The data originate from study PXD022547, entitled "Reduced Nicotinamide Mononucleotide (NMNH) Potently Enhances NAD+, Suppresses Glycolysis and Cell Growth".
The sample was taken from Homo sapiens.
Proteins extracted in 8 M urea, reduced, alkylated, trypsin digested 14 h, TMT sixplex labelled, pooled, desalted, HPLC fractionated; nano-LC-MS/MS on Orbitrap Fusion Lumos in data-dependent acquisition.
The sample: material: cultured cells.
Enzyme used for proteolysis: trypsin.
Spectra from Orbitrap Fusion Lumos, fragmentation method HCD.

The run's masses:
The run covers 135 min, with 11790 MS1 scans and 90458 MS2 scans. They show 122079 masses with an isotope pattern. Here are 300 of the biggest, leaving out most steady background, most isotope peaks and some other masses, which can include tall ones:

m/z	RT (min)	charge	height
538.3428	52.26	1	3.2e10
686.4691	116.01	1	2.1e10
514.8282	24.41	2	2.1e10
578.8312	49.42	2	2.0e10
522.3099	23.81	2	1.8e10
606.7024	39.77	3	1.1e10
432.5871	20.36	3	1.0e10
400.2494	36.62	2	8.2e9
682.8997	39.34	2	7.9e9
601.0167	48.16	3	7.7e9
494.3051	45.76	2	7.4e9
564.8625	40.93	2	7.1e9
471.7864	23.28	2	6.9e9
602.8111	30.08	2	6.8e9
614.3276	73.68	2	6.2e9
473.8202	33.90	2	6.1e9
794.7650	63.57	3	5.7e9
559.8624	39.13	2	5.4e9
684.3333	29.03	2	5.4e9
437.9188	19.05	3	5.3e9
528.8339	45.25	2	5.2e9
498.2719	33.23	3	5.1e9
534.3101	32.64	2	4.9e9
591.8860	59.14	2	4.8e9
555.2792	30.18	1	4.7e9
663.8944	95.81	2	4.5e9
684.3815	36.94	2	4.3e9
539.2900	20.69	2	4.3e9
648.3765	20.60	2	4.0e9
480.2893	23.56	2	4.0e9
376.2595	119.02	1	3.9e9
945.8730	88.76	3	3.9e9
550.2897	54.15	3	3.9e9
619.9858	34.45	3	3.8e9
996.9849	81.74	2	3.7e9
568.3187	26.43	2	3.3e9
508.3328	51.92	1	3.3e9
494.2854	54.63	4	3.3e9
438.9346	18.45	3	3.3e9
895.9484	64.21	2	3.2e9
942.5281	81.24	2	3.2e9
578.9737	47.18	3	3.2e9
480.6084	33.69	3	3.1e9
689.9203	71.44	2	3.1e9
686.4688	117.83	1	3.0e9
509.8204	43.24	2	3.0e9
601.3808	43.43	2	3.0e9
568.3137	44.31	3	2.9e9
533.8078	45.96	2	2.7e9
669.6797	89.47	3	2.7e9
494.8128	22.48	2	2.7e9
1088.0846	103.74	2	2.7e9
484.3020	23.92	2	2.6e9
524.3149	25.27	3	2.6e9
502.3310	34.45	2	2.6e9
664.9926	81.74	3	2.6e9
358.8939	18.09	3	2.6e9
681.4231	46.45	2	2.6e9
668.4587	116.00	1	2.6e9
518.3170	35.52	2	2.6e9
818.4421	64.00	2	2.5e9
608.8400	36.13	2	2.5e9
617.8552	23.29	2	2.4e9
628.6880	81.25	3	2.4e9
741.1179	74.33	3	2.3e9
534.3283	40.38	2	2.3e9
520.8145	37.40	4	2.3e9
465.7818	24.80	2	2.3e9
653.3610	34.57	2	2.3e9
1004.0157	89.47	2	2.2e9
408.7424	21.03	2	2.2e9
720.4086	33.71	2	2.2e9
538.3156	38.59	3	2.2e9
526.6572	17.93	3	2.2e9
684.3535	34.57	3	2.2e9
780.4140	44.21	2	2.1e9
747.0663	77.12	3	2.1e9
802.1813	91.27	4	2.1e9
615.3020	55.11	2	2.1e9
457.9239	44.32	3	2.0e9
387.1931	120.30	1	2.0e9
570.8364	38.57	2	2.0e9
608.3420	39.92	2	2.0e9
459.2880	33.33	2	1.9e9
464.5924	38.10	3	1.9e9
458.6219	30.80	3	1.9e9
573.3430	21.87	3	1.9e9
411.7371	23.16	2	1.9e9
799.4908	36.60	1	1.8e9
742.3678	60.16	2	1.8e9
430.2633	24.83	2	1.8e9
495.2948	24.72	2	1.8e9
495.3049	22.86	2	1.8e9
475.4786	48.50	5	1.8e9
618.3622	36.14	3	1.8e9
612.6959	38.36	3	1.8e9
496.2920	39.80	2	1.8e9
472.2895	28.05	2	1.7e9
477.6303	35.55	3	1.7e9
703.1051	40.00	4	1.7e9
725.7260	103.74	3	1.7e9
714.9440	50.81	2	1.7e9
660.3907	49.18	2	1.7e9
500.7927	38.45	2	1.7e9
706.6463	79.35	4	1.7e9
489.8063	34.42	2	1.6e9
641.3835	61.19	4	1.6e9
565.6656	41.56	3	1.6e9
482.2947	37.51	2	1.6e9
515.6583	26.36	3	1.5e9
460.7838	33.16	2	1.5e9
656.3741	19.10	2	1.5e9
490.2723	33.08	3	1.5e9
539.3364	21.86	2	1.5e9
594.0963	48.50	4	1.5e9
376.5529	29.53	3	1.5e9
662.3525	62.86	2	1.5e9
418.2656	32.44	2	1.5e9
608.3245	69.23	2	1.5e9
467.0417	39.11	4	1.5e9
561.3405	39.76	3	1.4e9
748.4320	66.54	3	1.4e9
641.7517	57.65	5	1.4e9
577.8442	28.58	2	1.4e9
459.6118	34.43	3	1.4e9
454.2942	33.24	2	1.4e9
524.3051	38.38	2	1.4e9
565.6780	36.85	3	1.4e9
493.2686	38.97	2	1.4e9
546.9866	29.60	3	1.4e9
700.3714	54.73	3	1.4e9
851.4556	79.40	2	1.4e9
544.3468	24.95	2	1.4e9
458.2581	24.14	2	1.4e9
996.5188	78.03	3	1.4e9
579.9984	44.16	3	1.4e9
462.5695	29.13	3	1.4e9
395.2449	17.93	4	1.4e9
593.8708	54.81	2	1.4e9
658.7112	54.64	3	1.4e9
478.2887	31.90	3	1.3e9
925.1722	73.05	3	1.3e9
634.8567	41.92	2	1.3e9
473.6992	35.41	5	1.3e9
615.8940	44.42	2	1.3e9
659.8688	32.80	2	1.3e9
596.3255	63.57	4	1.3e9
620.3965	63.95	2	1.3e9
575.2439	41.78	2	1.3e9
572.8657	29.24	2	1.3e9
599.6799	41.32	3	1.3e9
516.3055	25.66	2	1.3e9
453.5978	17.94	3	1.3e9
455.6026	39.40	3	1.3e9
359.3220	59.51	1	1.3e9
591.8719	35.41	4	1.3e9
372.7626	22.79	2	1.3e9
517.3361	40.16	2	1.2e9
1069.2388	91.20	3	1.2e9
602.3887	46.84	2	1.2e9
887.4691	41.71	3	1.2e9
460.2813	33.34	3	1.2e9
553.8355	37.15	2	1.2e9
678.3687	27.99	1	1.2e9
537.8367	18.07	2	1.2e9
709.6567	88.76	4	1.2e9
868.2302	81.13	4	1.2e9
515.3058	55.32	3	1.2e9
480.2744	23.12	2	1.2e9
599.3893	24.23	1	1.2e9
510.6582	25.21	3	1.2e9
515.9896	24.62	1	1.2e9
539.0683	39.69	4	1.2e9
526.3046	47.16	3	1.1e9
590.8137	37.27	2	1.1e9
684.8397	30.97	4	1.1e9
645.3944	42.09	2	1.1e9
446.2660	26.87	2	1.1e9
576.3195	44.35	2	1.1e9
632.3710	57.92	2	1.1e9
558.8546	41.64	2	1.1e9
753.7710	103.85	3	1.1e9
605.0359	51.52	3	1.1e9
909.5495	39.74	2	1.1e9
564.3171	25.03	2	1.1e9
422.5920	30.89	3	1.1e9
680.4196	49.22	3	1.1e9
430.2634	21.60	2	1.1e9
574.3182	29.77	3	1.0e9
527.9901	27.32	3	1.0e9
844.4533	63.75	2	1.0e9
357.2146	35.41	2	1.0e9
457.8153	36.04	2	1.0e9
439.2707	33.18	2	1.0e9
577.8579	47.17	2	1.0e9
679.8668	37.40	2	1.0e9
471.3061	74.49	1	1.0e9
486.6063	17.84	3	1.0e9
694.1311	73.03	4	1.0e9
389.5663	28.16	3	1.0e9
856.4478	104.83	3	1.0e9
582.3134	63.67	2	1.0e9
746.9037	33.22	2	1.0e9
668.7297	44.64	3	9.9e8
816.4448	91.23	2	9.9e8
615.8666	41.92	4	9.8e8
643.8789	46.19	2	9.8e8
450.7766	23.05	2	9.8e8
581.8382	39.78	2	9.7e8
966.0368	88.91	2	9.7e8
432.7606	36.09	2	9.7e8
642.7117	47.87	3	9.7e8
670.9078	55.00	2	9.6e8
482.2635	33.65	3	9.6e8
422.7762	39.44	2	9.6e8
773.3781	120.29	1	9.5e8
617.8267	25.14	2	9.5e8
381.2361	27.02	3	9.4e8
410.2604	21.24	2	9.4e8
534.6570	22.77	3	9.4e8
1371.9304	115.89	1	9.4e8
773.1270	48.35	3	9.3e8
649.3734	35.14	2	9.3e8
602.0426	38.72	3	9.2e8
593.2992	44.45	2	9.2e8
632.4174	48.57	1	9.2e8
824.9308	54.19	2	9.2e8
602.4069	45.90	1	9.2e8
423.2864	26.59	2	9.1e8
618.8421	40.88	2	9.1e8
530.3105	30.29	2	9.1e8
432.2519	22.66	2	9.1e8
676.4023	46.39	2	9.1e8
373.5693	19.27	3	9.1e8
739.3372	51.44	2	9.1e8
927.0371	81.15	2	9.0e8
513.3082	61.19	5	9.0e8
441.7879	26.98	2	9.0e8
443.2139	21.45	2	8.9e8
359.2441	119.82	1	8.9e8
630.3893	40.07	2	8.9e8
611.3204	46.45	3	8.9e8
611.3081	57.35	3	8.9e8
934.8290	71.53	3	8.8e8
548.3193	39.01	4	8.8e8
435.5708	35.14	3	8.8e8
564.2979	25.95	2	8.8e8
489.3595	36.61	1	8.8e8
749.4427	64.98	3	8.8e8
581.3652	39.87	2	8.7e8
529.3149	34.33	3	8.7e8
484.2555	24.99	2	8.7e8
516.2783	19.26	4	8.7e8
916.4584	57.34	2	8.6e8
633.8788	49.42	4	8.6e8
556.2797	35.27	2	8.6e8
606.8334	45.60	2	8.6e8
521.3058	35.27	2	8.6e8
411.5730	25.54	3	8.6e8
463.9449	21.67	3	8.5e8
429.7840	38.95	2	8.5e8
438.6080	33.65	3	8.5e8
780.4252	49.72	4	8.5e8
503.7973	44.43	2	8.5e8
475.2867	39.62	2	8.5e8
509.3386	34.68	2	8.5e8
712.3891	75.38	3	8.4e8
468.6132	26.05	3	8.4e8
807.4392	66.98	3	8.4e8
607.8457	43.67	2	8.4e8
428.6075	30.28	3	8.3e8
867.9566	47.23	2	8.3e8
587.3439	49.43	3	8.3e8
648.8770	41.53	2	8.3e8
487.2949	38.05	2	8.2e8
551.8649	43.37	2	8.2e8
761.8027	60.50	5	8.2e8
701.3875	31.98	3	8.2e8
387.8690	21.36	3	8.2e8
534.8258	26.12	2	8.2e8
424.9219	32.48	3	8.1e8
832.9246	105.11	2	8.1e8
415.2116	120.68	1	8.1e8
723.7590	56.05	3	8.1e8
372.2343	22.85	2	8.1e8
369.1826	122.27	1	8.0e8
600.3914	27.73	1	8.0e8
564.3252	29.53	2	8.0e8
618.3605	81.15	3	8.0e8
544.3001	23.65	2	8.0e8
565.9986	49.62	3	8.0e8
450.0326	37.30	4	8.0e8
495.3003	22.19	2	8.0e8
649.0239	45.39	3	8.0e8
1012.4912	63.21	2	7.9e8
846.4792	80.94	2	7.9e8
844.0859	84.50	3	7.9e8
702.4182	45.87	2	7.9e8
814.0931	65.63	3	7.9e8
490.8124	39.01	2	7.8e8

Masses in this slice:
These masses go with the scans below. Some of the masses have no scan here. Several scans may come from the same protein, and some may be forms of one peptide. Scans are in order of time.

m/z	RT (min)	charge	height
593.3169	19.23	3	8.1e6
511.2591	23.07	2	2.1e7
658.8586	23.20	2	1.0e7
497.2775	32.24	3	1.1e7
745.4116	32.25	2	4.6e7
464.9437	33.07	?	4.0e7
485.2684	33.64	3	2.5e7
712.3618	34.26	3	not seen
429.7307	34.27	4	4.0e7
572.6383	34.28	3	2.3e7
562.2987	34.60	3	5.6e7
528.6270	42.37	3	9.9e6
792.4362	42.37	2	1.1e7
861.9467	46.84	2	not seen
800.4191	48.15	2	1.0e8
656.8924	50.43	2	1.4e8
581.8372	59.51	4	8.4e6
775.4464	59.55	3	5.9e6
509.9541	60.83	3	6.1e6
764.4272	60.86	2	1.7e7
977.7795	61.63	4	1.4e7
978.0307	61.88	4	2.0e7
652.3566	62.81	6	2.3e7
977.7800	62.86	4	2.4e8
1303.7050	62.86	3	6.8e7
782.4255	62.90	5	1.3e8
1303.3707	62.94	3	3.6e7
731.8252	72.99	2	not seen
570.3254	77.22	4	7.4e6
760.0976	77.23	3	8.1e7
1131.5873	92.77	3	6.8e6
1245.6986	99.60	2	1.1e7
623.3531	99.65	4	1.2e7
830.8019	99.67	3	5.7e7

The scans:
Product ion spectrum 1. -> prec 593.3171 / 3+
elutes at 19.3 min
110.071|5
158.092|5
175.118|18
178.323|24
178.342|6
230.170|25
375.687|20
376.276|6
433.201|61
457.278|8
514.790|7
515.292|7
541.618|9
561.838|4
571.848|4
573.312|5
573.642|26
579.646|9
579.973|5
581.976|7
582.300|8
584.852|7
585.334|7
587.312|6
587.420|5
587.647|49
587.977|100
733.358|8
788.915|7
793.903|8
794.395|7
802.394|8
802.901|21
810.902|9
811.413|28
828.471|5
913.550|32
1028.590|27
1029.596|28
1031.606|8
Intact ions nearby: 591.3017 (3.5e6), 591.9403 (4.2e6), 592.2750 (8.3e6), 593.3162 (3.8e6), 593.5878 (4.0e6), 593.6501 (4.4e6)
Peaks accounted for:
175.118 y1
375.687 y7++
433.201 y8++
587.420 b1
913.550 b5
457.278 b5++
514.790 b6++
158.092 y1-NH3
793.903 b12-NH3++
587.312 parent-H2O+++
587.647 parent-NH3+++
230.170 intact tag
515.292 b6++ iso1
587.977 parent-NH3+++ iso1
Peptide: [+229.1629]-K[+229.1629]GGPDDRGMGSSR
How sure: 0.90
Next best: none
From: Eukaryotic translation initiation factor 4H (EIF4H, Q15056)

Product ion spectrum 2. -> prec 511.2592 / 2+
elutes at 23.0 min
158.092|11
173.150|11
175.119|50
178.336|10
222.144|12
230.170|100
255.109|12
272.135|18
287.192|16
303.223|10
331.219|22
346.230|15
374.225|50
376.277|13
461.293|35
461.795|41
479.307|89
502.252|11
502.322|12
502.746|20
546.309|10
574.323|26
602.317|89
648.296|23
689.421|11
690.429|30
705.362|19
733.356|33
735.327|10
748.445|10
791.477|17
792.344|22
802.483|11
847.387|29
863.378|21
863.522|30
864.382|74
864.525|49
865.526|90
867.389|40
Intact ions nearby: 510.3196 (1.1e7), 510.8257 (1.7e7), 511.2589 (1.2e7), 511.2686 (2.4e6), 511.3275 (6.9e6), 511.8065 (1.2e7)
Peaks accounted for:
175.119 y1
648.296 y5
735.327 y6
287.192 b1
374.225 b2
602.317 b4
733.356 b5
158.092 y1-NH3
272.135 y2-NH3
346.230 a2
574.323 a4
705.362 a5
502.252 parent-H2O++
502.746 parent-NH3++
230.170 intact tag
Peptide: [+229.1629]-GSPMMNR
How sure: 0.99
Next best: none
From: Nuclear receptor corepressor 1 (NCOR1, O75376)

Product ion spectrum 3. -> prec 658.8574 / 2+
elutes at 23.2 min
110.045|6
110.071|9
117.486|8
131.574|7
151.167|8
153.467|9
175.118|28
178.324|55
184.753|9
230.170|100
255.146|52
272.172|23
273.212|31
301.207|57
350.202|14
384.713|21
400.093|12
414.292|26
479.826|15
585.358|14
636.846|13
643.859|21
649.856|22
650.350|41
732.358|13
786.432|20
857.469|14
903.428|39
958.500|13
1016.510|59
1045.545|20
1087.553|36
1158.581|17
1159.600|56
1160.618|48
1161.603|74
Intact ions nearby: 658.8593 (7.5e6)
Peaks accounted for:
175.118 y1
272.172 y2
732.358 y7
903.428 y9
1016.510 y10
301.207 b1
414.292 b2
585.358 b4
786.432 b6
857.469 b7
1045.545 b9
255.146 y2-NH3
273.212 a1
649.856 parent-H2O++
650.350 parent-NH3++
230.170 intact tag
Peptide: [+229.1629]-AIGNNSATSPR
How sure: 0.99
Next best: none
From: TGF-beta-activated kinase 1 and MAP3K7-binding protein 2 (TAB2, Q9NYJ8)

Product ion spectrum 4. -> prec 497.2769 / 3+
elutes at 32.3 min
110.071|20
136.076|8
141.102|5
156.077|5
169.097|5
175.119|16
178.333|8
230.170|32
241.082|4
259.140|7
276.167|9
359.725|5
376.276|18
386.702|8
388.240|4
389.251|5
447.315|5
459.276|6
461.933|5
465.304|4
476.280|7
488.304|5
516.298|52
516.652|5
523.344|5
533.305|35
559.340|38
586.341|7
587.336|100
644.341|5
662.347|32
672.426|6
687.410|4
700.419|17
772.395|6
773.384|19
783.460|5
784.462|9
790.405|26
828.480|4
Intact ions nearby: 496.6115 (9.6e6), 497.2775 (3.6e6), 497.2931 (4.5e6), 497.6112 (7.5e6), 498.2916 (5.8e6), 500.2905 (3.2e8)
Peaks accounted for:
175.119 y1
276.167 y2
389.251 y3
476.280 y4
533.305 y5
662.347 y6
790.405 y7
388.240 b2
459.276 b3
516.298 b4
587.336 b5
700.419 b6
828.480 b7
259.140 y2-NH3
644.341 y6-H2O
772.395 y7-H2O
773.384 y7-NH3
386.702 y7-H2O++
488.304 a4
559.340 a5
672.426 a6
230.170 intact tag
Peptide: [+229.1629]-GTAGAIQEGSITR
How sure: 0.99
Next best: none
From: Nuclear receptor corepressor 1 (NCOR1, O75376)

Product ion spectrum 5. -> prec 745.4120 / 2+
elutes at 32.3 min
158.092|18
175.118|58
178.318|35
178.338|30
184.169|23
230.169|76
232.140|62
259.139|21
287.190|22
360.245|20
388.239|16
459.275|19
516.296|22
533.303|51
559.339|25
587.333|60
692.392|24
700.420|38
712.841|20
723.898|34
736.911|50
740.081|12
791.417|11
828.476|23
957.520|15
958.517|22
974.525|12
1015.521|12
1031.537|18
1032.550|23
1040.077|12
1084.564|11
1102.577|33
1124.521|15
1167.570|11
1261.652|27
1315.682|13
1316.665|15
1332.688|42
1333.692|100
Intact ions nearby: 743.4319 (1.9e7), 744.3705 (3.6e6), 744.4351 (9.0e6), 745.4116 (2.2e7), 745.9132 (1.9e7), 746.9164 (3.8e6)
Same neutral mass as scan 4, in a different charge state and at about the same time. Recurring here: that scan's b2, b3, b4, b5, b6, b7, y1 and y5.
Peaks accounted for:
175.118 y1
533.303 y5
974.525 y9
1031.537 y10
1102.577 y11
287.190 b1
388.239 b2
459.275 b3
516.296 b4
587.333 b5
700.420 b6
828.476 b7
957.520 b8
158.092 y1-NH3
259.139 y2-NH3
360.245 a2
559.339 a5
230.169 intact tag
Peptide: [+229.1629]-GTAGAIQEGSITR
How sure: 0.99
Next best: none
From: Nuclear receptor corepressor 1 (NCOR1, O75376)

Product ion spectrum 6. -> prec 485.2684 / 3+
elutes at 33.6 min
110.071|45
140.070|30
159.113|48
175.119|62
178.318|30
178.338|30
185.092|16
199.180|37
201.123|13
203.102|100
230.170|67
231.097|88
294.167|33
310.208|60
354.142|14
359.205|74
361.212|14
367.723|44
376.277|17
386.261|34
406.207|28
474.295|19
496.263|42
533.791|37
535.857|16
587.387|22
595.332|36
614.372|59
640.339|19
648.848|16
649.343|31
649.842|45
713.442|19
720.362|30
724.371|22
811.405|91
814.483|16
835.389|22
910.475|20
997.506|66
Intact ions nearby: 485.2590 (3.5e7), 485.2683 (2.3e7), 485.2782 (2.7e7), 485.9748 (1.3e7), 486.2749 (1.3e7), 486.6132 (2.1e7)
Peaks accounted for:
175.119 y1
310.208 y3++
367.723 y4++
361.212 b1
474.295 b2
720.362 b4
835.389 b5
640.339 b7++
359.205 y4-NH3++
230.170 intact tag
Peptide: [+229.1629]-MIMDDSK[+229.1629]R
How sure: 0.95
Next best: none
From: Neuropilin-1 (NRP1, O14786)

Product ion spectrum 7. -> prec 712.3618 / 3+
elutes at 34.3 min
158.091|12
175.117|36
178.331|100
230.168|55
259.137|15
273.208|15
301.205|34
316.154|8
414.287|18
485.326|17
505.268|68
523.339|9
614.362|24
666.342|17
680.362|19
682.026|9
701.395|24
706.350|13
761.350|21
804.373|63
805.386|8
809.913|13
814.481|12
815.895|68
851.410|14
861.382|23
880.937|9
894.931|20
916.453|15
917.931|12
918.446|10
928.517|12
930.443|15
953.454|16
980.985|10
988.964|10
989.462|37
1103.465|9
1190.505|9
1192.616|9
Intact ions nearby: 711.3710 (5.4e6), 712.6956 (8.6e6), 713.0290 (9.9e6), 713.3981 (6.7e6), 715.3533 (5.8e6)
Peaks accounted for:
175.117 y1
505.268 y5
804.373 y8
761.350 y14++
861.382 y16++
917.931 y17++
301.205 b1
414.287 b2
485.326 b3
614.362 b4
701.395 b5
814.481 b6
928.517 b7
666.342 b10++
815.895 b13++
851.410 b14++
894.931 b15++
930.443 b16++
980.985 b17++
158.091 y1-NH3
259.137 y2-NH3
1103.465 y10-NH3
1190.505 y11-NH3
273.208 a1
706.350 parent-H2O+++
230.168 intact tag
Peptide: [+229.1629]-AIAESLNSC[+57.0215]RPSDASATR
How sure: 0.99
Next best: none
From: BRCA1-A complex subunit RAP80 (UIMC1, Q96RL1)

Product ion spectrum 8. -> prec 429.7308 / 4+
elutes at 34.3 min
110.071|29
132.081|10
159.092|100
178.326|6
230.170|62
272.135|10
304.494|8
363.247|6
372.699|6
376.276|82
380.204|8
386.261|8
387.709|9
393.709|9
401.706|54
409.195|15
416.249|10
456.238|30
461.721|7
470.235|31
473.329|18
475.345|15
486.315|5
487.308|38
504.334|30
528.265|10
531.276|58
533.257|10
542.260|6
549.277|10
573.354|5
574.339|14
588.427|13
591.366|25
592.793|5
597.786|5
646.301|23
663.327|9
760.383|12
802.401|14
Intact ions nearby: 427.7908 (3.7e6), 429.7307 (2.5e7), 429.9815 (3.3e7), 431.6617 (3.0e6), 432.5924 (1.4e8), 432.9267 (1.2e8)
Peaks accounted for:
376.276 y1
504.334 y2
591.366 y3
416.249 b1
531.276 b2
646.301 b3
802.401 b4
401.706 b4++
470.235 b5++
487.308 y2-NH3
573.354 y3-H2O
574.339 y3-NH3
461.721 b5-NH3++
597.786 b7-H2O++
272.135 DR internal
409.195 DRH internal
110.071 immonium H
159.092 immonium W
230.170 intact tag
Peptide: [+229.1629]-WDDRHWSQK[+229.1629]
How sure: 0.99
Next best: none
From: Probable ATP-dependent RNA helicase DDX23 (DDX23, Q9BUQ8)

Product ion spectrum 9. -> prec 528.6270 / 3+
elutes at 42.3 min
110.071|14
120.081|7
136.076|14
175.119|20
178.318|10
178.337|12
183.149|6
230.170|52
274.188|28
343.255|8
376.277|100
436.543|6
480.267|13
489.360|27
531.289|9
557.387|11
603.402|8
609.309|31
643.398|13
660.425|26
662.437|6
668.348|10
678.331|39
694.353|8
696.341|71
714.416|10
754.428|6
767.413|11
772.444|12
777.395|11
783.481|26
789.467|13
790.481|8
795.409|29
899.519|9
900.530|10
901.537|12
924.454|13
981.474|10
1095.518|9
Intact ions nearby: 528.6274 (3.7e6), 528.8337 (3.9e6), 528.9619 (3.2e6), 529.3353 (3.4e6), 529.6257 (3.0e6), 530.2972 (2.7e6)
Peaks accounted for:
376.277 y1
489.360 y2
603.402 y3
660.425 y4
789.467 y5
480.267 b2
609.309 b3
696.341 b4
795.409 b5
924.454 b6
981.474 b7
1095.518 b8
643.398 y4-NH3
772.444 y5-NH3
678.331 b4-H2O
777.395 b5-H2O
668.348 a4
767.413 a5
136.076 immonium Y
230.170 intact tag
Peptide: [+229.1629]-SYESVEGNIK[+229.1629]
How sure: 0.99
Next best: none
From: Nuclear receptor corepressor 1 (NCOR1, O75376)

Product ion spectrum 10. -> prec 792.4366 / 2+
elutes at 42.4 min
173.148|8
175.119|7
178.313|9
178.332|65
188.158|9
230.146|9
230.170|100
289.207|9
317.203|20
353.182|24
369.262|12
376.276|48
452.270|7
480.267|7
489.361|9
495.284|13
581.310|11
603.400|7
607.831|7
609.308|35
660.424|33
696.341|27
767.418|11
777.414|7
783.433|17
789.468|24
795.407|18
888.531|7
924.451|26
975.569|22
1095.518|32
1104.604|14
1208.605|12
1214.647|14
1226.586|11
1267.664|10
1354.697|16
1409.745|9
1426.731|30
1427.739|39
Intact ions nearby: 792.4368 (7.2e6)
Same neutral mass as scan 9, at another charge and at about the same time. Shared peaks include scan 9's b5, b6, b8, y1, y2, y3, y4 and y5.
Peaks accounted for:
376.276 y1
489.361 y2
603.400 y3
660.424 y4
789.468 y5
888.531 y6
975.569 y7
1104.604 y8
1267.664 y9
317.203 b1
480.267 b2
609.308 b3
696.341 b4
795.407 b5
924.451 b6
1095.518 b8
1208.605 b9
289.207 a1
452.270 a2
581.310 a3
767.418 a5
783.433 parent-H2O++
230.170 intact tag
Peptide: [+229.1629]-SYESVEGNIK[+229.1629]
How sure: 0.99
Next best: none
From: Nuclear receptor corepressor 1 (NCOR1, O75376)

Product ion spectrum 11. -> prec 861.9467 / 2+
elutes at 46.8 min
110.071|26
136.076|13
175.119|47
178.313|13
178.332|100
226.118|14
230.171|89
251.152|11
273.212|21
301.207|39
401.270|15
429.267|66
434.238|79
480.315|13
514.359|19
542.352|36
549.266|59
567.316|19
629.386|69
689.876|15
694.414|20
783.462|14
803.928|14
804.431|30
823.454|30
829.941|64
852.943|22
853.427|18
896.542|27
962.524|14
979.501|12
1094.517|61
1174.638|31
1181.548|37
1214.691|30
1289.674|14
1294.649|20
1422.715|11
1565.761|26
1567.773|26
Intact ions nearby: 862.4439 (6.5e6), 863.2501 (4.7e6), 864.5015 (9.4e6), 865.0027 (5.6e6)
Peaks accounted for:
175.119 y1
434.238 y4
549.266 y5
1094.517 y10
1181.548 y11
1294.649 y12
301.207 b1
429.267 b2
542.352 b3
629.386 b4
783.462 b6
896.542 b7
1174.638 b9
1289.674 b10
273.212 a1
401.270 a2
514.359 a3
852.943 parent-H2O++
136.076 immonium Y
230.171 intact tag
Peptide: [+229.1629]-AQLSPGIYDDTSAR
How sure: 0.99
Next best: none
From: Nuclear receptor corepressor 1 (NCOR1, O75376)

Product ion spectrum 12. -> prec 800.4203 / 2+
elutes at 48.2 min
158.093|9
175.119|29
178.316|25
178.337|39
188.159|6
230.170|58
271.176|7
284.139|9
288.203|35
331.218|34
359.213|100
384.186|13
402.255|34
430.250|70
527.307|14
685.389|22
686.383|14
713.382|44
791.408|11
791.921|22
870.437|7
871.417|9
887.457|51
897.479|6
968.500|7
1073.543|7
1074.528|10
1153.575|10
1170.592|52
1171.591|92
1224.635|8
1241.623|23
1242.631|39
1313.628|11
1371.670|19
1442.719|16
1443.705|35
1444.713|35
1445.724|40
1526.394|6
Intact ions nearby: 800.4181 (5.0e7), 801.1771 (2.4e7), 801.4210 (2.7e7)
Peaks accounted for:
175.119 y1
288.203 y2
887.457 y8
1073.543 y9
1170.592 y10
1241.623 y11
359.213 b1
430.250 b2
527.307 b3
713.382 b4
897.479 b6
968.500 b7
158.093 y1-NH3
271.176 y2-NH3
870.437 y8-NH3
1153.575 y10-NH3
331.218 a1
402.255 a2
685.389 a4
791.408 parent-H2O++
284.139 PW internal
384.186 PSAQ internal
230.170 intact tag
Peptide: [+229.1629]-EAPWPSAQSEIR
How sure: 0.99
Next best: none
From: GTPase-activating protein and VPS9 domain-containing protein 1 (GAPVD1, Q14C86)

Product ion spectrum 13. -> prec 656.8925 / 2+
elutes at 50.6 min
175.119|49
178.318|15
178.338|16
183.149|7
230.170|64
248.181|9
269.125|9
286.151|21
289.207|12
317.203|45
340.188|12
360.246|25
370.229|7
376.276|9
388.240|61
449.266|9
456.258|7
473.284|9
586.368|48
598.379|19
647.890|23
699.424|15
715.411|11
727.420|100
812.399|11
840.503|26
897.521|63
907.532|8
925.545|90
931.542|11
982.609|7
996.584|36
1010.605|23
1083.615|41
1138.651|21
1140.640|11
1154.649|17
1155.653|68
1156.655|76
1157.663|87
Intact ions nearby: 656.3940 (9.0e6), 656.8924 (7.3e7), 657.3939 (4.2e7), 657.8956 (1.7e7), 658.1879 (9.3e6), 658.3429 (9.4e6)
Peaks accounted for:
175.119 y1
473.284 y4
586.368 y5
715.411 y6
925.545 y8
996.584 y9
317.203 b1
388.240 b2
598.379 b4
727.420 b5
840.503 b6
897.521 b7
1010.605 b8
286.151 y2-NH3
456.258 y4-NH3
907.532 y8-H2O
370.229 b2-H2O
289.207 a1
360.246 a2
699.424 a5
982.609 a8
647.890 parent-H2O++
340.188 PLE internal
230.170 intact tag
Peptide: [+229.1629]-SAPLEIGLQR
How sure: 0.99
Next best: none
From: Parafibromin (CDC73, Q6P1J9)

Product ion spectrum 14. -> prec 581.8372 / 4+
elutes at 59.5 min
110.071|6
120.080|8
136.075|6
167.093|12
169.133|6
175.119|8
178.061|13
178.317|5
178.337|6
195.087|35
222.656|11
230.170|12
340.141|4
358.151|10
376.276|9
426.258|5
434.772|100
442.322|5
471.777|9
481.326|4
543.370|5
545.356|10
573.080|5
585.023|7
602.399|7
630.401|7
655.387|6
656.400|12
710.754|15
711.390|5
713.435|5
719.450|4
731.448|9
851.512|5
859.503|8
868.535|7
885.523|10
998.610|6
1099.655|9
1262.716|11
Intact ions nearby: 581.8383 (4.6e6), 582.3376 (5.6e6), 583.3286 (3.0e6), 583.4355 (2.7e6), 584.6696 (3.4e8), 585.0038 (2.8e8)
Peaks accounted for:
175.119 y1
222.656 y3++
868.535 y7
434.772 y7++
585.023 y13+++
656.400 y15+++
710.754 y16+++
195.087 b2
358.151 b3
655.387 y5-NH3
851.512 y7-NH3
426.258 y7-NH3++
340.141 b3-H2O
167.093 a2
110.071 immonium H
136.075 immonium Y
230.170 intact tag
Peptide: GHYTIGK[+229.1629]EIIDPVLDRIR
How sure: 0.90
Next best: none
From: Tubulin alpha-4A chain (TUBA4A, P68366)

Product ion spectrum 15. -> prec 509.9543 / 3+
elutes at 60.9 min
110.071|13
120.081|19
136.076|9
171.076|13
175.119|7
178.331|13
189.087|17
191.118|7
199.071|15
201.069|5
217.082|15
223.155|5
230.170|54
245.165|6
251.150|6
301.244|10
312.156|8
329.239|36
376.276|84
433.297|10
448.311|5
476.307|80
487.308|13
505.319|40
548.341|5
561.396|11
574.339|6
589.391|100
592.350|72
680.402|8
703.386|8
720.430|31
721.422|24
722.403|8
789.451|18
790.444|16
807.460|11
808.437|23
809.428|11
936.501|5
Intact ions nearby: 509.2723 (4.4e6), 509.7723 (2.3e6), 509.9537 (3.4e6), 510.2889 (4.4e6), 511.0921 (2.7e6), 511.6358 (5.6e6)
Peaks accounted for:
376.276 y1
505.319 y2
592.350 y3
329.239 b1
476.307 b2
589.391 b3
720.430 b4
807.460 b5
936.501 b6
487.308 y2-H2O
574.339 y3-H2O
703.386 y4-H2O
789.451 b5-H2O
301.244 a1
448.311 a2
561.396 a3
189.087 SE-CO internal
199.071 SE-H2O internal
217.082 SE internal
120.081 immonium F
230.170 intact tag
Peptide: [+229.1629]-VFLMSESEK[+229.1629]
How sure: 0.99
Next best: none
From: Probable ATP-dependent RNA helicase DDX23 (DDX23, Q9BUQ8)

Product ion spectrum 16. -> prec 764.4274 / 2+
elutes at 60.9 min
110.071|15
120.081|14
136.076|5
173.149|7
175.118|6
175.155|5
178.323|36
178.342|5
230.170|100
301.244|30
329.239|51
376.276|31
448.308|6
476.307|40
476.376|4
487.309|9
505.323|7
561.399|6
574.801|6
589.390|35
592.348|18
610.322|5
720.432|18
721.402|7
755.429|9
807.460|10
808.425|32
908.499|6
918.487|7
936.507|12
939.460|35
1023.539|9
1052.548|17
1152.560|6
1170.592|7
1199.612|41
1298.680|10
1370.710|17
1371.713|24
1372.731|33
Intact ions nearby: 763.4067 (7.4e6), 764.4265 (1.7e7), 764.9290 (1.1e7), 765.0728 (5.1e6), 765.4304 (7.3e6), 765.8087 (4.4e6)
The same neutral mass as scan 15, at another charge and at about the same time. Shared peaks include that scan's b2, b3, b4, b5, b6, y1, y2 and y3.
Peaks accounted for:
376.276 y1
505.323 y2
592.348 y3
808.425 y5
939.460 y6
1052.548 y7
1199.612 y8
329.239 b1
476.307 b2
589.390 b3
720.432 b4
807.460 b5
936.507 b6
1023.539 b7
487.309 y2-H2O
918.487 b6-H2O
301.244 a1
448.308 a2
561.399 a3
755.429 parent-H2O++
120.081 immonium F
230.170 intact tag
Peptide: [+229.1629]-VFLMSESEK[+229.1629]
How sure: 0.99
Next best: none
From: Probable ATP-dependent RNA helicase DDX23 (DDX23, Q9BUQ8)

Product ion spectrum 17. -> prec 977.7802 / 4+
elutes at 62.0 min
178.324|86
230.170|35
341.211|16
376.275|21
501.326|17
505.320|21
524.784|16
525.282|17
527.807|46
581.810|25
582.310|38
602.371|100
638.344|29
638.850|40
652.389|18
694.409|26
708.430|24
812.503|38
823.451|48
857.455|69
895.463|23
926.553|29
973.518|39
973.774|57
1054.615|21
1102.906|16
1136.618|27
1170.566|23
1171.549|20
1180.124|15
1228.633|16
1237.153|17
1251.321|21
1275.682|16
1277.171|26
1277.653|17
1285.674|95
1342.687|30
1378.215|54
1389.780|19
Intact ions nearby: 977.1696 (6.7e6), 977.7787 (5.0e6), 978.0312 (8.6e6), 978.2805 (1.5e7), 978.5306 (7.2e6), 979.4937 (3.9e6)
Peaks accounted for:
1136.618 y18++
1180.124 y19++
1237.153 y20++
1285.674 y21++
857.455 y21+++
1342.687 y22++
895.463 y22+++
1378.215 y23++
1102.906 y28+++
501.326 b3
602.371 b4
812.503 b6
926.553 b7
1054.615 b8
1228.633 y20-NH3++
1277.171 y21-NH3++
973.518 parent-NH3++++
230.170 intact tag
973.774 parent-NH3++++ iso1
Peptide: [+229.1629]-TVATPLNQVANPNSAIFGGARPREEVVQK[+229.1629]EQE
How sure: 0.90
Next best: none
From: Eukaryotic translation initiation factor 4H (EIF4H, Q15056)

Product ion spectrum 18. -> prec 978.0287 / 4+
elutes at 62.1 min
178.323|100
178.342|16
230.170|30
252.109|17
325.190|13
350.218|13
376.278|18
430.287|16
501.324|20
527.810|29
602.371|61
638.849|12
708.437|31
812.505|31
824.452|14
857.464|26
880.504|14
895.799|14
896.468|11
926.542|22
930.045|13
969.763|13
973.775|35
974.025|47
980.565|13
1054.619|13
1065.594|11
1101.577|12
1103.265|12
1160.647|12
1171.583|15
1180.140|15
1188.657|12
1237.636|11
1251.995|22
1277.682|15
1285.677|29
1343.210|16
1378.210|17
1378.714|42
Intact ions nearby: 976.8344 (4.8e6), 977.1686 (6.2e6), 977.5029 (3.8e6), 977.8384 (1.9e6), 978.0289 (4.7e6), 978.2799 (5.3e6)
Peaks accounted for:
1180.140 y19++
1237.636 y20++
1343.210 y22++
895.799 y22+++
1378.714 y23++
1103.265 y28+++
430.287 b2
501.324 b3
602.371 b4
812.505 b6
926.542 b7
1054.619 b8
1277.682 y21-NH3++
973.775 parent-NH3++++
325.190 PLN internal
230.170 intact tag
974.025 parent-NH3++++ iso1
Peptide: [+229.1629]-TVATPLNQVANPN[+0.9840]SAIFGGARPREEVVQK[+229.1629]EQE
How sure: 0.30
Next best: [+229.1629]-TVATPLNQVAN[+0.9840]PNSAIFGGARPREEVVQK[+229.1629]EQE (0.25); [+229.1629]-TVATPLNQVANPNSAIFGGARPREEVVQK[+229.1629]EQE as its M+1 isotope (0.15)
From: Eukaryotic translation initiation factor 4H (EIF4H, Q15056), if the peptide is right

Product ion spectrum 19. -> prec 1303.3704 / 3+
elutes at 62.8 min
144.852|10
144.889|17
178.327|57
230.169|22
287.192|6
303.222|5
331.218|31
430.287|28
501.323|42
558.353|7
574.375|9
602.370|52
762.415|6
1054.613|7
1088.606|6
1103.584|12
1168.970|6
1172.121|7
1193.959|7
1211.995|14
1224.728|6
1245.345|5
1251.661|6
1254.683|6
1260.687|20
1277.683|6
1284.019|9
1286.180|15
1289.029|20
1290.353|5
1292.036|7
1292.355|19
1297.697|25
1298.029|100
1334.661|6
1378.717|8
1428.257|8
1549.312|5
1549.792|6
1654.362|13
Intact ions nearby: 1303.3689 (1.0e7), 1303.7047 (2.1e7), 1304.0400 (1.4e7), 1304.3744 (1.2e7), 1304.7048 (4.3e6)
Same neutral mass as scan 17, at another charge. Recurring here: that scan's b3, b4 and b8.
Peaks accounted for:
762.415 y4
1088.606 y7
331.218 b1
430.287 b2
501.323 b3
602.370 b4
1054.613 b8
1224.728 b10
303.222 a1
574.375 a4
1297.697 parent-NH3+++
230.169 intact tag
1298.029 parent-NH3+++ iso1
Peptide: [+229.1629]-TVATPLNQVANPNSAIFGGARPREEVVQK[+229.1629]EQE
How sure: 0.90
Next best: none
From: Eukaryotic translation initiation factor 4H (EIF4H, Q15056)

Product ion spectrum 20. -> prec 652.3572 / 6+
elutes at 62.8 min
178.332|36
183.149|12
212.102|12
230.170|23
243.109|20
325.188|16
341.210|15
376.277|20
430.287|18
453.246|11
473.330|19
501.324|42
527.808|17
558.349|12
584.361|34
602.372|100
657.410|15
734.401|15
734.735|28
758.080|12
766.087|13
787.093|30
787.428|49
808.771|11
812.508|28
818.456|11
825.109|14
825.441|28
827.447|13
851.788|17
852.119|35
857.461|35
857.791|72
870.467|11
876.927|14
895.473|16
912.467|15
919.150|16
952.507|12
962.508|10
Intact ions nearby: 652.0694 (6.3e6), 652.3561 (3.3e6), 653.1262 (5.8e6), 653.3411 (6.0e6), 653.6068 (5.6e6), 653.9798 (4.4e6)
Peaks accounted for:
734.401 y17+++
758.080 y18+++
787.093 y19+++
825.109 y20+++
857.461 y21+++
895.473 y22+++
919.150 y23+++
430.287 b2
501.324 b3
602.372 b4
812.508 b6
962.508 y15-NH3++
584.361 b4-H2O
473.330 a3
212.102 NP internal
243.109 NQ internal
325.188 PLN internal
453.246 PLNQ internal
230.170 intact tag
734.735 y17+++ iso1
787.428 y19+++ iso1
825.441 y20+++ iso1
857.791 y21+++ iso1
Peptide: [+229.1629]-TVATPLNQVANPNSAIFGGARPREEVVQK[+229.1629]EQE as its M+1 isotope
How sure: 0.90
Next best: none
From: Eukaryotic translation initiation factor 4H (EIF4H, Q15056)

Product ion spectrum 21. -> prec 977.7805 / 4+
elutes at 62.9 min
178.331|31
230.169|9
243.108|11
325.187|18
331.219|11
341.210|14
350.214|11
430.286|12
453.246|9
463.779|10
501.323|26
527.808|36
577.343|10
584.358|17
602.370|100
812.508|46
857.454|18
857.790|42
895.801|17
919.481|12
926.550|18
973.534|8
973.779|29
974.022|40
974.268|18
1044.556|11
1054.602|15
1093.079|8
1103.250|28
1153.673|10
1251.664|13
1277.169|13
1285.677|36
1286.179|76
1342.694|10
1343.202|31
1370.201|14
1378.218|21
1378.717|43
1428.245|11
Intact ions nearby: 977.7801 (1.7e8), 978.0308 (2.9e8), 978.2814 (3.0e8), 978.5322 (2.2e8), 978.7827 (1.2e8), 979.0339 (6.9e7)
The same precursor as scan 17. Shared peaks include scan 17's b4, b6, b7, b8, y21++, y21+++, y22++ and y23++.
Peaks accounted for:
1044.556 y16++
1285.677 y21++
857.454 y21+++
1342.694 y22++
1378.218 y23++
331.219 b1
430.286 b2
501.323 b3
602.370 b4
812.508 b6
926.550 b7
1054.602 b8
1153.673 b9
1277.169 y21-NH3++
584.358 b4-H2O
243.108 NQ internal
325.187 PLN internal
453.246 PLNQ internal
230.169 intact tag
857.790 y21+++ iso1
1286.179 y21++ iso1
1343.202 y22++ iso1
1378.717 y23++ iso1
Peptide: [+229.1629]-TVATPLNQVANPNSAIFGGARPREEVVQK[+229.1629]EQE
How sure: 0.90
Next best: none
From: Eukaryotic translation initiation factor 4H (EIF4H, Q15056)

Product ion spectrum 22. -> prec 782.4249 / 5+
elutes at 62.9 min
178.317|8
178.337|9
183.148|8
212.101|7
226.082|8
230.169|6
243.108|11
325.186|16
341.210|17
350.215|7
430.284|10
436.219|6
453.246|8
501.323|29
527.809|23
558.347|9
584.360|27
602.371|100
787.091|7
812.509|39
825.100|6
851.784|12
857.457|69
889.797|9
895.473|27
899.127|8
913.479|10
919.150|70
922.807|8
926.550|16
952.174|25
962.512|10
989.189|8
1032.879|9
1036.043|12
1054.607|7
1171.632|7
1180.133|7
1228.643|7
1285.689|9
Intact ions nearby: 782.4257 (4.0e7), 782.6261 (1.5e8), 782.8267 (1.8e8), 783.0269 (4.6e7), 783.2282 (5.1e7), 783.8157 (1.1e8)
Same neutral mass as scan 19, at another charge and at about the same time. Recurring here: that scan's b2, b3, b4 and b8.
Peaks accounted for:
1180.133 y19++
787.091 y19+++
825.100 y20+++
1285.689 y21++
857.457 y21+++
895.473 y22+++
919.150 y23+++
952.174 y24+++
1032.879 y26+++
430.284 b2
501.323 b3
602.371 b4
812.509 b6
926.550 b7
1054.607 b8
962.512 y15-NH3++
1036.043 y16-NH3++
1171.632 y19-NH3++
1228.643 y20-NH3++
584.360 b4-H2O
212.101 NP internal
243.108 NQ internal
325.186 PLN internal
453.246 PLNQ internal
230.169 intact tag
Peptide: [+229.1629]-TVATPLNQVANPNSAIFGGARPREEVVQK[+229.1629]EQE
How sure: 0.90
Next best: none
From: Eukaryotic translation initiation factor 4H (EIF4H, Q15056)

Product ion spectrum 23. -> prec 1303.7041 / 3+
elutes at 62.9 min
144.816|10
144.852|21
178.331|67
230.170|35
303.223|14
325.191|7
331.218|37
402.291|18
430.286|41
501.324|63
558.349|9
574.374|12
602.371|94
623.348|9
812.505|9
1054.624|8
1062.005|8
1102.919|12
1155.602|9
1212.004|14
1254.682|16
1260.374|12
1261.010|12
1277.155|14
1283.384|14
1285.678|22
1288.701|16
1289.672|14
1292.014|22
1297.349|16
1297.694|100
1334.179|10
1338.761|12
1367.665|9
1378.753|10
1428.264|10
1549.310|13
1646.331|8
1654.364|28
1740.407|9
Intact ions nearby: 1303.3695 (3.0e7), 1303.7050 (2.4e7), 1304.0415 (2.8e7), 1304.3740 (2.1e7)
Peaks accounted for:
1285.678 y21++
331.218 b1
430.286 b2
501.324 b3
602.371 b4
812.505 b6
1338.761 b11
1277.155 y21-NH3++
1334.179 y22-NH3++
303.223 a1
402.291 a2
574.374 a4
1297.694 parent-NH3+++
623.348 PLNQVA internal
230.170 intact tag
Peptide: [+229.1629]-TVATPLNQVANPNSAIFGGARPREEVVQK[+229.1629]EQE as its M+1 isotope
How sure: 0.50
Next best: none
From: Eukaryotic translation initiation factor 4H (EIF4H, Q15056), if the peptide is right

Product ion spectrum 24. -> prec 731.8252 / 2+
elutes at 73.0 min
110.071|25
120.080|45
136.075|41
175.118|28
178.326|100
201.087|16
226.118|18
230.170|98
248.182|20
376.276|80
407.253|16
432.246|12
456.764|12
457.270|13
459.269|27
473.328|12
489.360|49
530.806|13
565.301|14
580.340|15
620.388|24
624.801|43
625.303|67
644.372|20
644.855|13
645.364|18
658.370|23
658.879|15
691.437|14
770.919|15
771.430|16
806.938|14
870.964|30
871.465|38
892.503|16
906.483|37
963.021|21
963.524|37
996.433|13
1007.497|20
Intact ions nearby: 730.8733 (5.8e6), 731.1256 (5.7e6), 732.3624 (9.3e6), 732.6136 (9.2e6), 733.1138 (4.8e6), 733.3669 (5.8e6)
Peaks accounted for: nothing assigned
Peptide: not identified

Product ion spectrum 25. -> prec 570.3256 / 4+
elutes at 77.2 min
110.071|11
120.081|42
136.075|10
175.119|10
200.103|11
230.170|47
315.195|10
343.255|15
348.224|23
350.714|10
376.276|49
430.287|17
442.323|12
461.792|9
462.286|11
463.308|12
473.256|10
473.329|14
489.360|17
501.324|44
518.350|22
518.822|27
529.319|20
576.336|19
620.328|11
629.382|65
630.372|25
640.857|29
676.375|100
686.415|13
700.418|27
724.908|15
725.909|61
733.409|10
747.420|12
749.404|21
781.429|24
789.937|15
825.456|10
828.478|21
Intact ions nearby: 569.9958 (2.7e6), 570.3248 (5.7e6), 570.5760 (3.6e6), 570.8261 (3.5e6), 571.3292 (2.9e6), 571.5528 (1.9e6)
Peaks accounted for:
175.119 y1
348.224 y3++
518.822 y6++
576.336 y7++
640.857 y8++
676.375 y9++
725.909 y10++
789.937 y11++
825.456 y12++
343.255 b1
430.287 b2
501.324 b3
629.382 b4
700.418 b5
828.478 b6
781.429 y11-NH3++
473.329 a3
200.103 AQ internal
136.075 immonium Y
230.170 intact tag
Peptide: [+229.1629]-LSAQAQVAEDILDK[+229.1629]YR
How sure: 0.99
Next best: none
From: GTPase-activating protein and VPS9 domain-containing protein 1 (GAPVD1, Q14C86)

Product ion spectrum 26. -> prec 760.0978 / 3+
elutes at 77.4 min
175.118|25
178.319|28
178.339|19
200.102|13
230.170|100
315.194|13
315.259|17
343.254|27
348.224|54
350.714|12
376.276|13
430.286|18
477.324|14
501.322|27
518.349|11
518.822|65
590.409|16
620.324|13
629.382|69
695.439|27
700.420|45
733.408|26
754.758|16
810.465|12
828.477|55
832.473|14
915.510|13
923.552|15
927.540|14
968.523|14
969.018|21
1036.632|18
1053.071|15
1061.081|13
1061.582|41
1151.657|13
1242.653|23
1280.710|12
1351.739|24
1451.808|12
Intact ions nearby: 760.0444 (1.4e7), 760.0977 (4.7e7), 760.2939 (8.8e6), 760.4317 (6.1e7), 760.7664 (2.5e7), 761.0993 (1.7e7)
The same neutral mass as scan 25, at another charge and at about the same time. The peaks in common include scan 25's b2, b3, b4, b5, b6, y1, y3++ and y6++.
Peaks accounted for:
175.118 y1
695.439 y3
348.224 y3++
810.465 y4
923.552 y5
1036.632 y6
518.822 y6++
1151.657 y7
1280.710 y8
1351.739 y9
968.523 y15++
343.254 b1
430.286 b2
501.322 b3
629.382 b4
700.420 b5
828.477 b6
927.540 b7
1242.653 b10
1451.808 b12-NH3
315.259 a1
200.102 AQ internal
230.170 intact tag
969.018 y15++ iso1
Peptide: [+229.1629]-LSAQAQVAEDILDK[+229.1629]YR
How sure: 0.99
Next best: none
From: GTPase-activating protein and VPS9 domain-containing protein 1 (GAPVD1, Q14C86)

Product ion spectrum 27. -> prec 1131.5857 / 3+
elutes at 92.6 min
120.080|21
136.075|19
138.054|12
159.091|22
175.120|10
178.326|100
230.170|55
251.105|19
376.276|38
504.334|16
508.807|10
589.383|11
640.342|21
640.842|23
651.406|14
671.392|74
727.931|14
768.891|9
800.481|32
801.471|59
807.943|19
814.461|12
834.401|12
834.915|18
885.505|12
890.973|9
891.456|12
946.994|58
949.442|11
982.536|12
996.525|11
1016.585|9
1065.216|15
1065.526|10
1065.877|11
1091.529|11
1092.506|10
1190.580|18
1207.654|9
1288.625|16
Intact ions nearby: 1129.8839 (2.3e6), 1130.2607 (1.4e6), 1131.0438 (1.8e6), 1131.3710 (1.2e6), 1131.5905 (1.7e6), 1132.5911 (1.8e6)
Peaks accounted for:
376.276 y1
504.334 y2
651.406 y3
814.461 y4
885.505 y5
1288.625 y8
508.807 b5++
671.392 b8++
727.931 b9++
807.943 b10++
946.994 b12++
996.525 b13++
982.536 y6-NH3
120.080 immonium F
136.075 immonium Y
230.170 intact tag
Peptide: [+229.1629]-DK[+229.1629]LSNPLDIC[+57.0215]YDVLC[+57.0215]ENAYFQK[+229.1629]
How sure: 0.99
Next best: none
From: WD repeat-containing protein 11 (WDR11, Q9BZH6)

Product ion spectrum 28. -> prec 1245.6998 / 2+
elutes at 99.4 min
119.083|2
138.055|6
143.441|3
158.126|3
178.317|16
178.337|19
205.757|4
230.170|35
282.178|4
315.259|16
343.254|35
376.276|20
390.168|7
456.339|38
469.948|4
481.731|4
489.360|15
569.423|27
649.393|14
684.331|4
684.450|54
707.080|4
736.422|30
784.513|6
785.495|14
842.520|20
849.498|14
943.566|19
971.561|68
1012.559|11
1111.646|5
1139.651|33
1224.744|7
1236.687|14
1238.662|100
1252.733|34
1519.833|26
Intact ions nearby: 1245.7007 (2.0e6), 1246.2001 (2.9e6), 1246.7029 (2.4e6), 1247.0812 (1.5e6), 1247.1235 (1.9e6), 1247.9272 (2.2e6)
Peaks accounted for:
376.276 y1
489.360 y2
649.393 y3
736.422 y4
849.498 y5
1238.662 y8
1519.833 y11
343.254 b1
456.339 b2
569.423 b3
684.450 b4
785.495 b5
842.520 b6
971.561 b7
1139.651 b9
1252.733 b10
315.259 a1
943.566 a7
1224.744 a10
1236.687 parent-H2O++
390.168 PEY internal
230.170 intact tag
Peptide: [+229.1629]-ILIDTGEPAIPEYISC[+57.0215]LK[+229.1629]
How sure: 0.99
Next best: none
From: Endoribonuclease LACTB2 (LACTB2, Q53H82)

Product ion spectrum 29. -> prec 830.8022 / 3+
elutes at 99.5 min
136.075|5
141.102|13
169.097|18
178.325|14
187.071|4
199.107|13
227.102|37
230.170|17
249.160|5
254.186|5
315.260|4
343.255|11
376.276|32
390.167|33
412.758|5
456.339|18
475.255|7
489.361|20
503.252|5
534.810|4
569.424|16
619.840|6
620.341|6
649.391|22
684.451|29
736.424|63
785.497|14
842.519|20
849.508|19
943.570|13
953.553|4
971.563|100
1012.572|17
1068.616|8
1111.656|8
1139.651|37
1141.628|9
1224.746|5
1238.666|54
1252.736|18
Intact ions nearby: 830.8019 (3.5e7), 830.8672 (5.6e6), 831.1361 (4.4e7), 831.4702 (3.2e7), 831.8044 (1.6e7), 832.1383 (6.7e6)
The same neutral mass as scan 28, in a different charge state and at about the same time. The peaks in common include scan 28's b9, b10, y1, y2, y3, y4, y5 and y8.
Peaks accounted for:
376.276 y1
489.361 y2
649.391 y3
736.424 y4
849.508 y5
1012.572 y6
1238.666 y8
619.840 y8++
343.255 b1
456.339 b2
569.424 b3
684.451 b4
785.497 b5
842.519 b6
971.563 b7
1068.616 b8
1139.651 b9
1252.736 b10
953.553 b7-H2O
315.260 a1
943.570 a7
1111.656 a9
1224.746 a10
141.102 PA-CO internal
169.097 PA internal
187.071 GE internal
199.107 EP-CO internal
227.102 EP internal
390.167 PEY internal
503.252 IPEY internal
136.075 immonium Y
230.170 intact tag
620.341 y8++ iso1
Peptide: [+229.1629]-ILIDTGEPAIPEYISC[+57.0215]LK[+229.1629]
How sure: 0.99
Next best: none
From: Endoribonuclease LACTB2 (LACTB2, Q53H82)

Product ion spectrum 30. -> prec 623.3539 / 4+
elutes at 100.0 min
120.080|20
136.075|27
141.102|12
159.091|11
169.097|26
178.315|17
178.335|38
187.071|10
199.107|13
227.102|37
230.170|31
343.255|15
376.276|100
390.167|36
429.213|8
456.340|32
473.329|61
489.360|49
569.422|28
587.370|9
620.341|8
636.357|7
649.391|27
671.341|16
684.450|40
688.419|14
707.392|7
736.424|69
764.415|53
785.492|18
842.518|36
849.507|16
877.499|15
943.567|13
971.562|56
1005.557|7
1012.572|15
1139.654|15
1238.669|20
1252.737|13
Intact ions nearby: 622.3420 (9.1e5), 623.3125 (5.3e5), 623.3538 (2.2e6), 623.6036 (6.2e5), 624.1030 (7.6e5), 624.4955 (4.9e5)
The same neutral mass as scan 28, in a different charge state. Recurring here: scan 28's b9, b10, y1, y2, y3, y4, y5 and y8.
Peaks accounted for:
376.276 y1
489.360 y2
649.391 y3
736.424 y4
849.507 y5
1012.572 y6
1238.669 y8
343.255 b1
456.340 b2
569.422 b3
684.450 b4
785.492 b5
842.518 b6
971.562 b7
1139.654 b9
1252.737 b10
943.567 a7
141.102 PA-CO internal
169.097 PA internal
187.071 GE internal
199.107 EP-CO internal
227.102 EP internal
390.167 PEY internal
671.341 PAIPEY internal
136.075 immonium Y
230.170 intact tag
Peptide: [+229.1629]-ILIDTGEPAIPEYISC[+57.0215]LK[+229.1629]
How sure: 0.99
Next best: none
From: Endoribonuclease LACTB2 (LACTB2, Q53H82)

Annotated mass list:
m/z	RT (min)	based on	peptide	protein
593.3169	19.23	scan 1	[+229.1629]-K[+229.1629]GGPDDRGMGSSR	EIF4H
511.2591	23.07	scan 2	[+229.1629]-GSPMMNR	NCOR1
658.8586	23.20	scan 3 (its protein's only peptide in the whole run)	[+229.1629]-AIGNNSATSPR	TAB2 (rests on one peptide)
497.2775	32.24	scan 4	[+229.1629]-GTAGAIQEGSITR	NCOR1
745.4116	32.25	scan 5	[+229.1629]-GTAGAIQEGSITR	NCOR1
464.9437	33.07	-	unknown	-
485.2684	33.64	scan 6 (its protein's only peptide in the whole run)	[+229.1629]-MIMDDSK[+229.1629]R	NRP1 (rests on one peptide)
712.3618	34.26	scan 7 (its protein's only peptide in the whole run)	[+229.1629]-AIAESLNSC[+57.0215]RPSDASATR	UIMC1 (rests on one peptide)
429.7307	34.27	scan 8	[+229.1629]-WDDRHWSQK[+229.1629]	DDX23
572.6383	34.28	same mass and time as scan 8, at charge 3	[+229.1629]-WDDRHWSQK[+229.1629]	DDX23
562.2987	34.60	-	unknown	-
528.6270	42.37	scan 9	[+229.1629]-SYESVEGNIK[+229.1629]	NCOR1
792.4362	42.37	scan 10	[+229.1629]-SYESVEGNIK[+229.1629]	NCOR1
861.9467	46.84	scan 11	[+229.1629]-AQLSPGIYDDTSAR	NCOR1
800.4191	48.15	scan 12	[+229.1629]-EAPWPSAQSEIR	GAPVD1
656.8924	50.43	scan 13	[+229.1629]-SAPLEIGLQR	CDC73
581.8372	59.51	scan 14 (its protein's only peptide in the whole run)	GHYTIGK[+229.1629]EIIDPVLDRIR	TUBA4A (rests on one peptide)
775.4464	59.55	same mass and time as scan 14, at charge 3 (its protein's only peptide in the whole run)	GHYTIGK[+229.1629]EIIDPVLDRIR	TUBA4A (rests on one peptide)
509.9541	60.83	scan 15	[+229.1629]-VFLMSESEK[+229.1629]	DDX23
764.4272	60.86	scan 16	[+229.1629]-VFLMSESEK[+229.1629]	DDX23
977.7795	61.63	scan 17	[+229.1629]-TVATPLNQVANPNSAIFGGARPREEVVQK[+229.1629]EQE	EIF4H
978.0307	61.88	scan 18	[+229.1629]-TVATPLNQVANPN[+0.9840]SAIFGGARPREEVVQK[+229.1629]EQE (only a guess)	EIF4H, if the peptide is right
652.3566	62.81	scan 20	[+229.1629]-TVATPLNQVANPNSAIFGGARPREEVVQK[+229.1629]EQE as its M+1 isotope	EIF4H
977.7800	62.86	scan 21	[+229.1629]-TVATPLNQVANPNSAIFGGARPREEVVQK[+229.1629]EQE	EIF4H
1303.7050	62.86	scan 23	[+229.1629]-TVATPLNQVANPNSAIFGGARPREEVVQK[+229.1629]EQE as its M+1 isotope (uncertain)	EIF4H, if the peptide is right
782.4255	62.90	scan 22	[+229.1629]-TVATPLNQVANPNSAIFGGARPREEVVQK[+229.1629]EQE	EIF4H
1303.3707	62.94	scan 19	[+229.1629]-TVATPLNQVANPNSAIFGGARPREEVVQK[+229.1629]EQE	EIF4H
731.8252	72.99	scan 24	unknown	-
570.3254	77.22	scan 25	[+229.1629]-LSAQAQVAEDILDK[+229.1629]YR	GAPVD1
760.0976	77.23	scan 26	[+229.1629]-LSAQAQVAEDILDK[+229.1629]YR	GAPVD1
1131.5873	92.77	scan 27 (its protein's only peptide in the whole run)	[+229.1629]-DK[+229.1629]LSNPLDIC[+57.0215]YDVLC[+57.0215]ENAYFQK[+229.1629]	WDR11 (rests on one peptide)
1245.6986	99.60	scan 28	[+229.1629]-ILIDTGEPAIPEYISC[+57.0215]LK[+229.1629]	LACTB2
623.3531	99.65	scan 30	[+229.1629]-ILIDTGEPAIPEYISC[+57.0215]LK[+229.1629]	LACTB2
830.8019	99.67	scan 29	[+229.1629]-ILIDTGEPAIPEYISC[+57.0215]LK[+229.1629]	LACTB2

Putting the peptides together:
- Scans 1, 17, 19, 20, 21 and 22: 2 peptides of Eukaryotic translation initiation factor 4H (EIF4H, Q15056). These scans cover residues 130-142 and 217-248 of its 248 residues. Scans 18 and 23 may belong here too.
- Scans 2, 4, 5, 9, 10 and 11: 4 peptides of Nuclear receptor corepressor 1 (NCOR1, O75376). These scans cover residues 1134-1146, 1246-1255, 1469-1482 and 1495-1501 of its 2440 residues.
- Scans 8, 15 and 16: 2 peptides of Probable ATP-dependent RNA helicase DDX23 (DDX23, Q9BUQ8). These scans cover residues 352-360 and 643-651 of its 820 residues.
- Scans 12, 25 and 26: 2 peptides of GTPase-activating protein and VPS9 domain-containing protein 1 (GAPVD1, Q14C86). These scans cover residues 1022-1037 and 1371-1382 of its 1478 residues.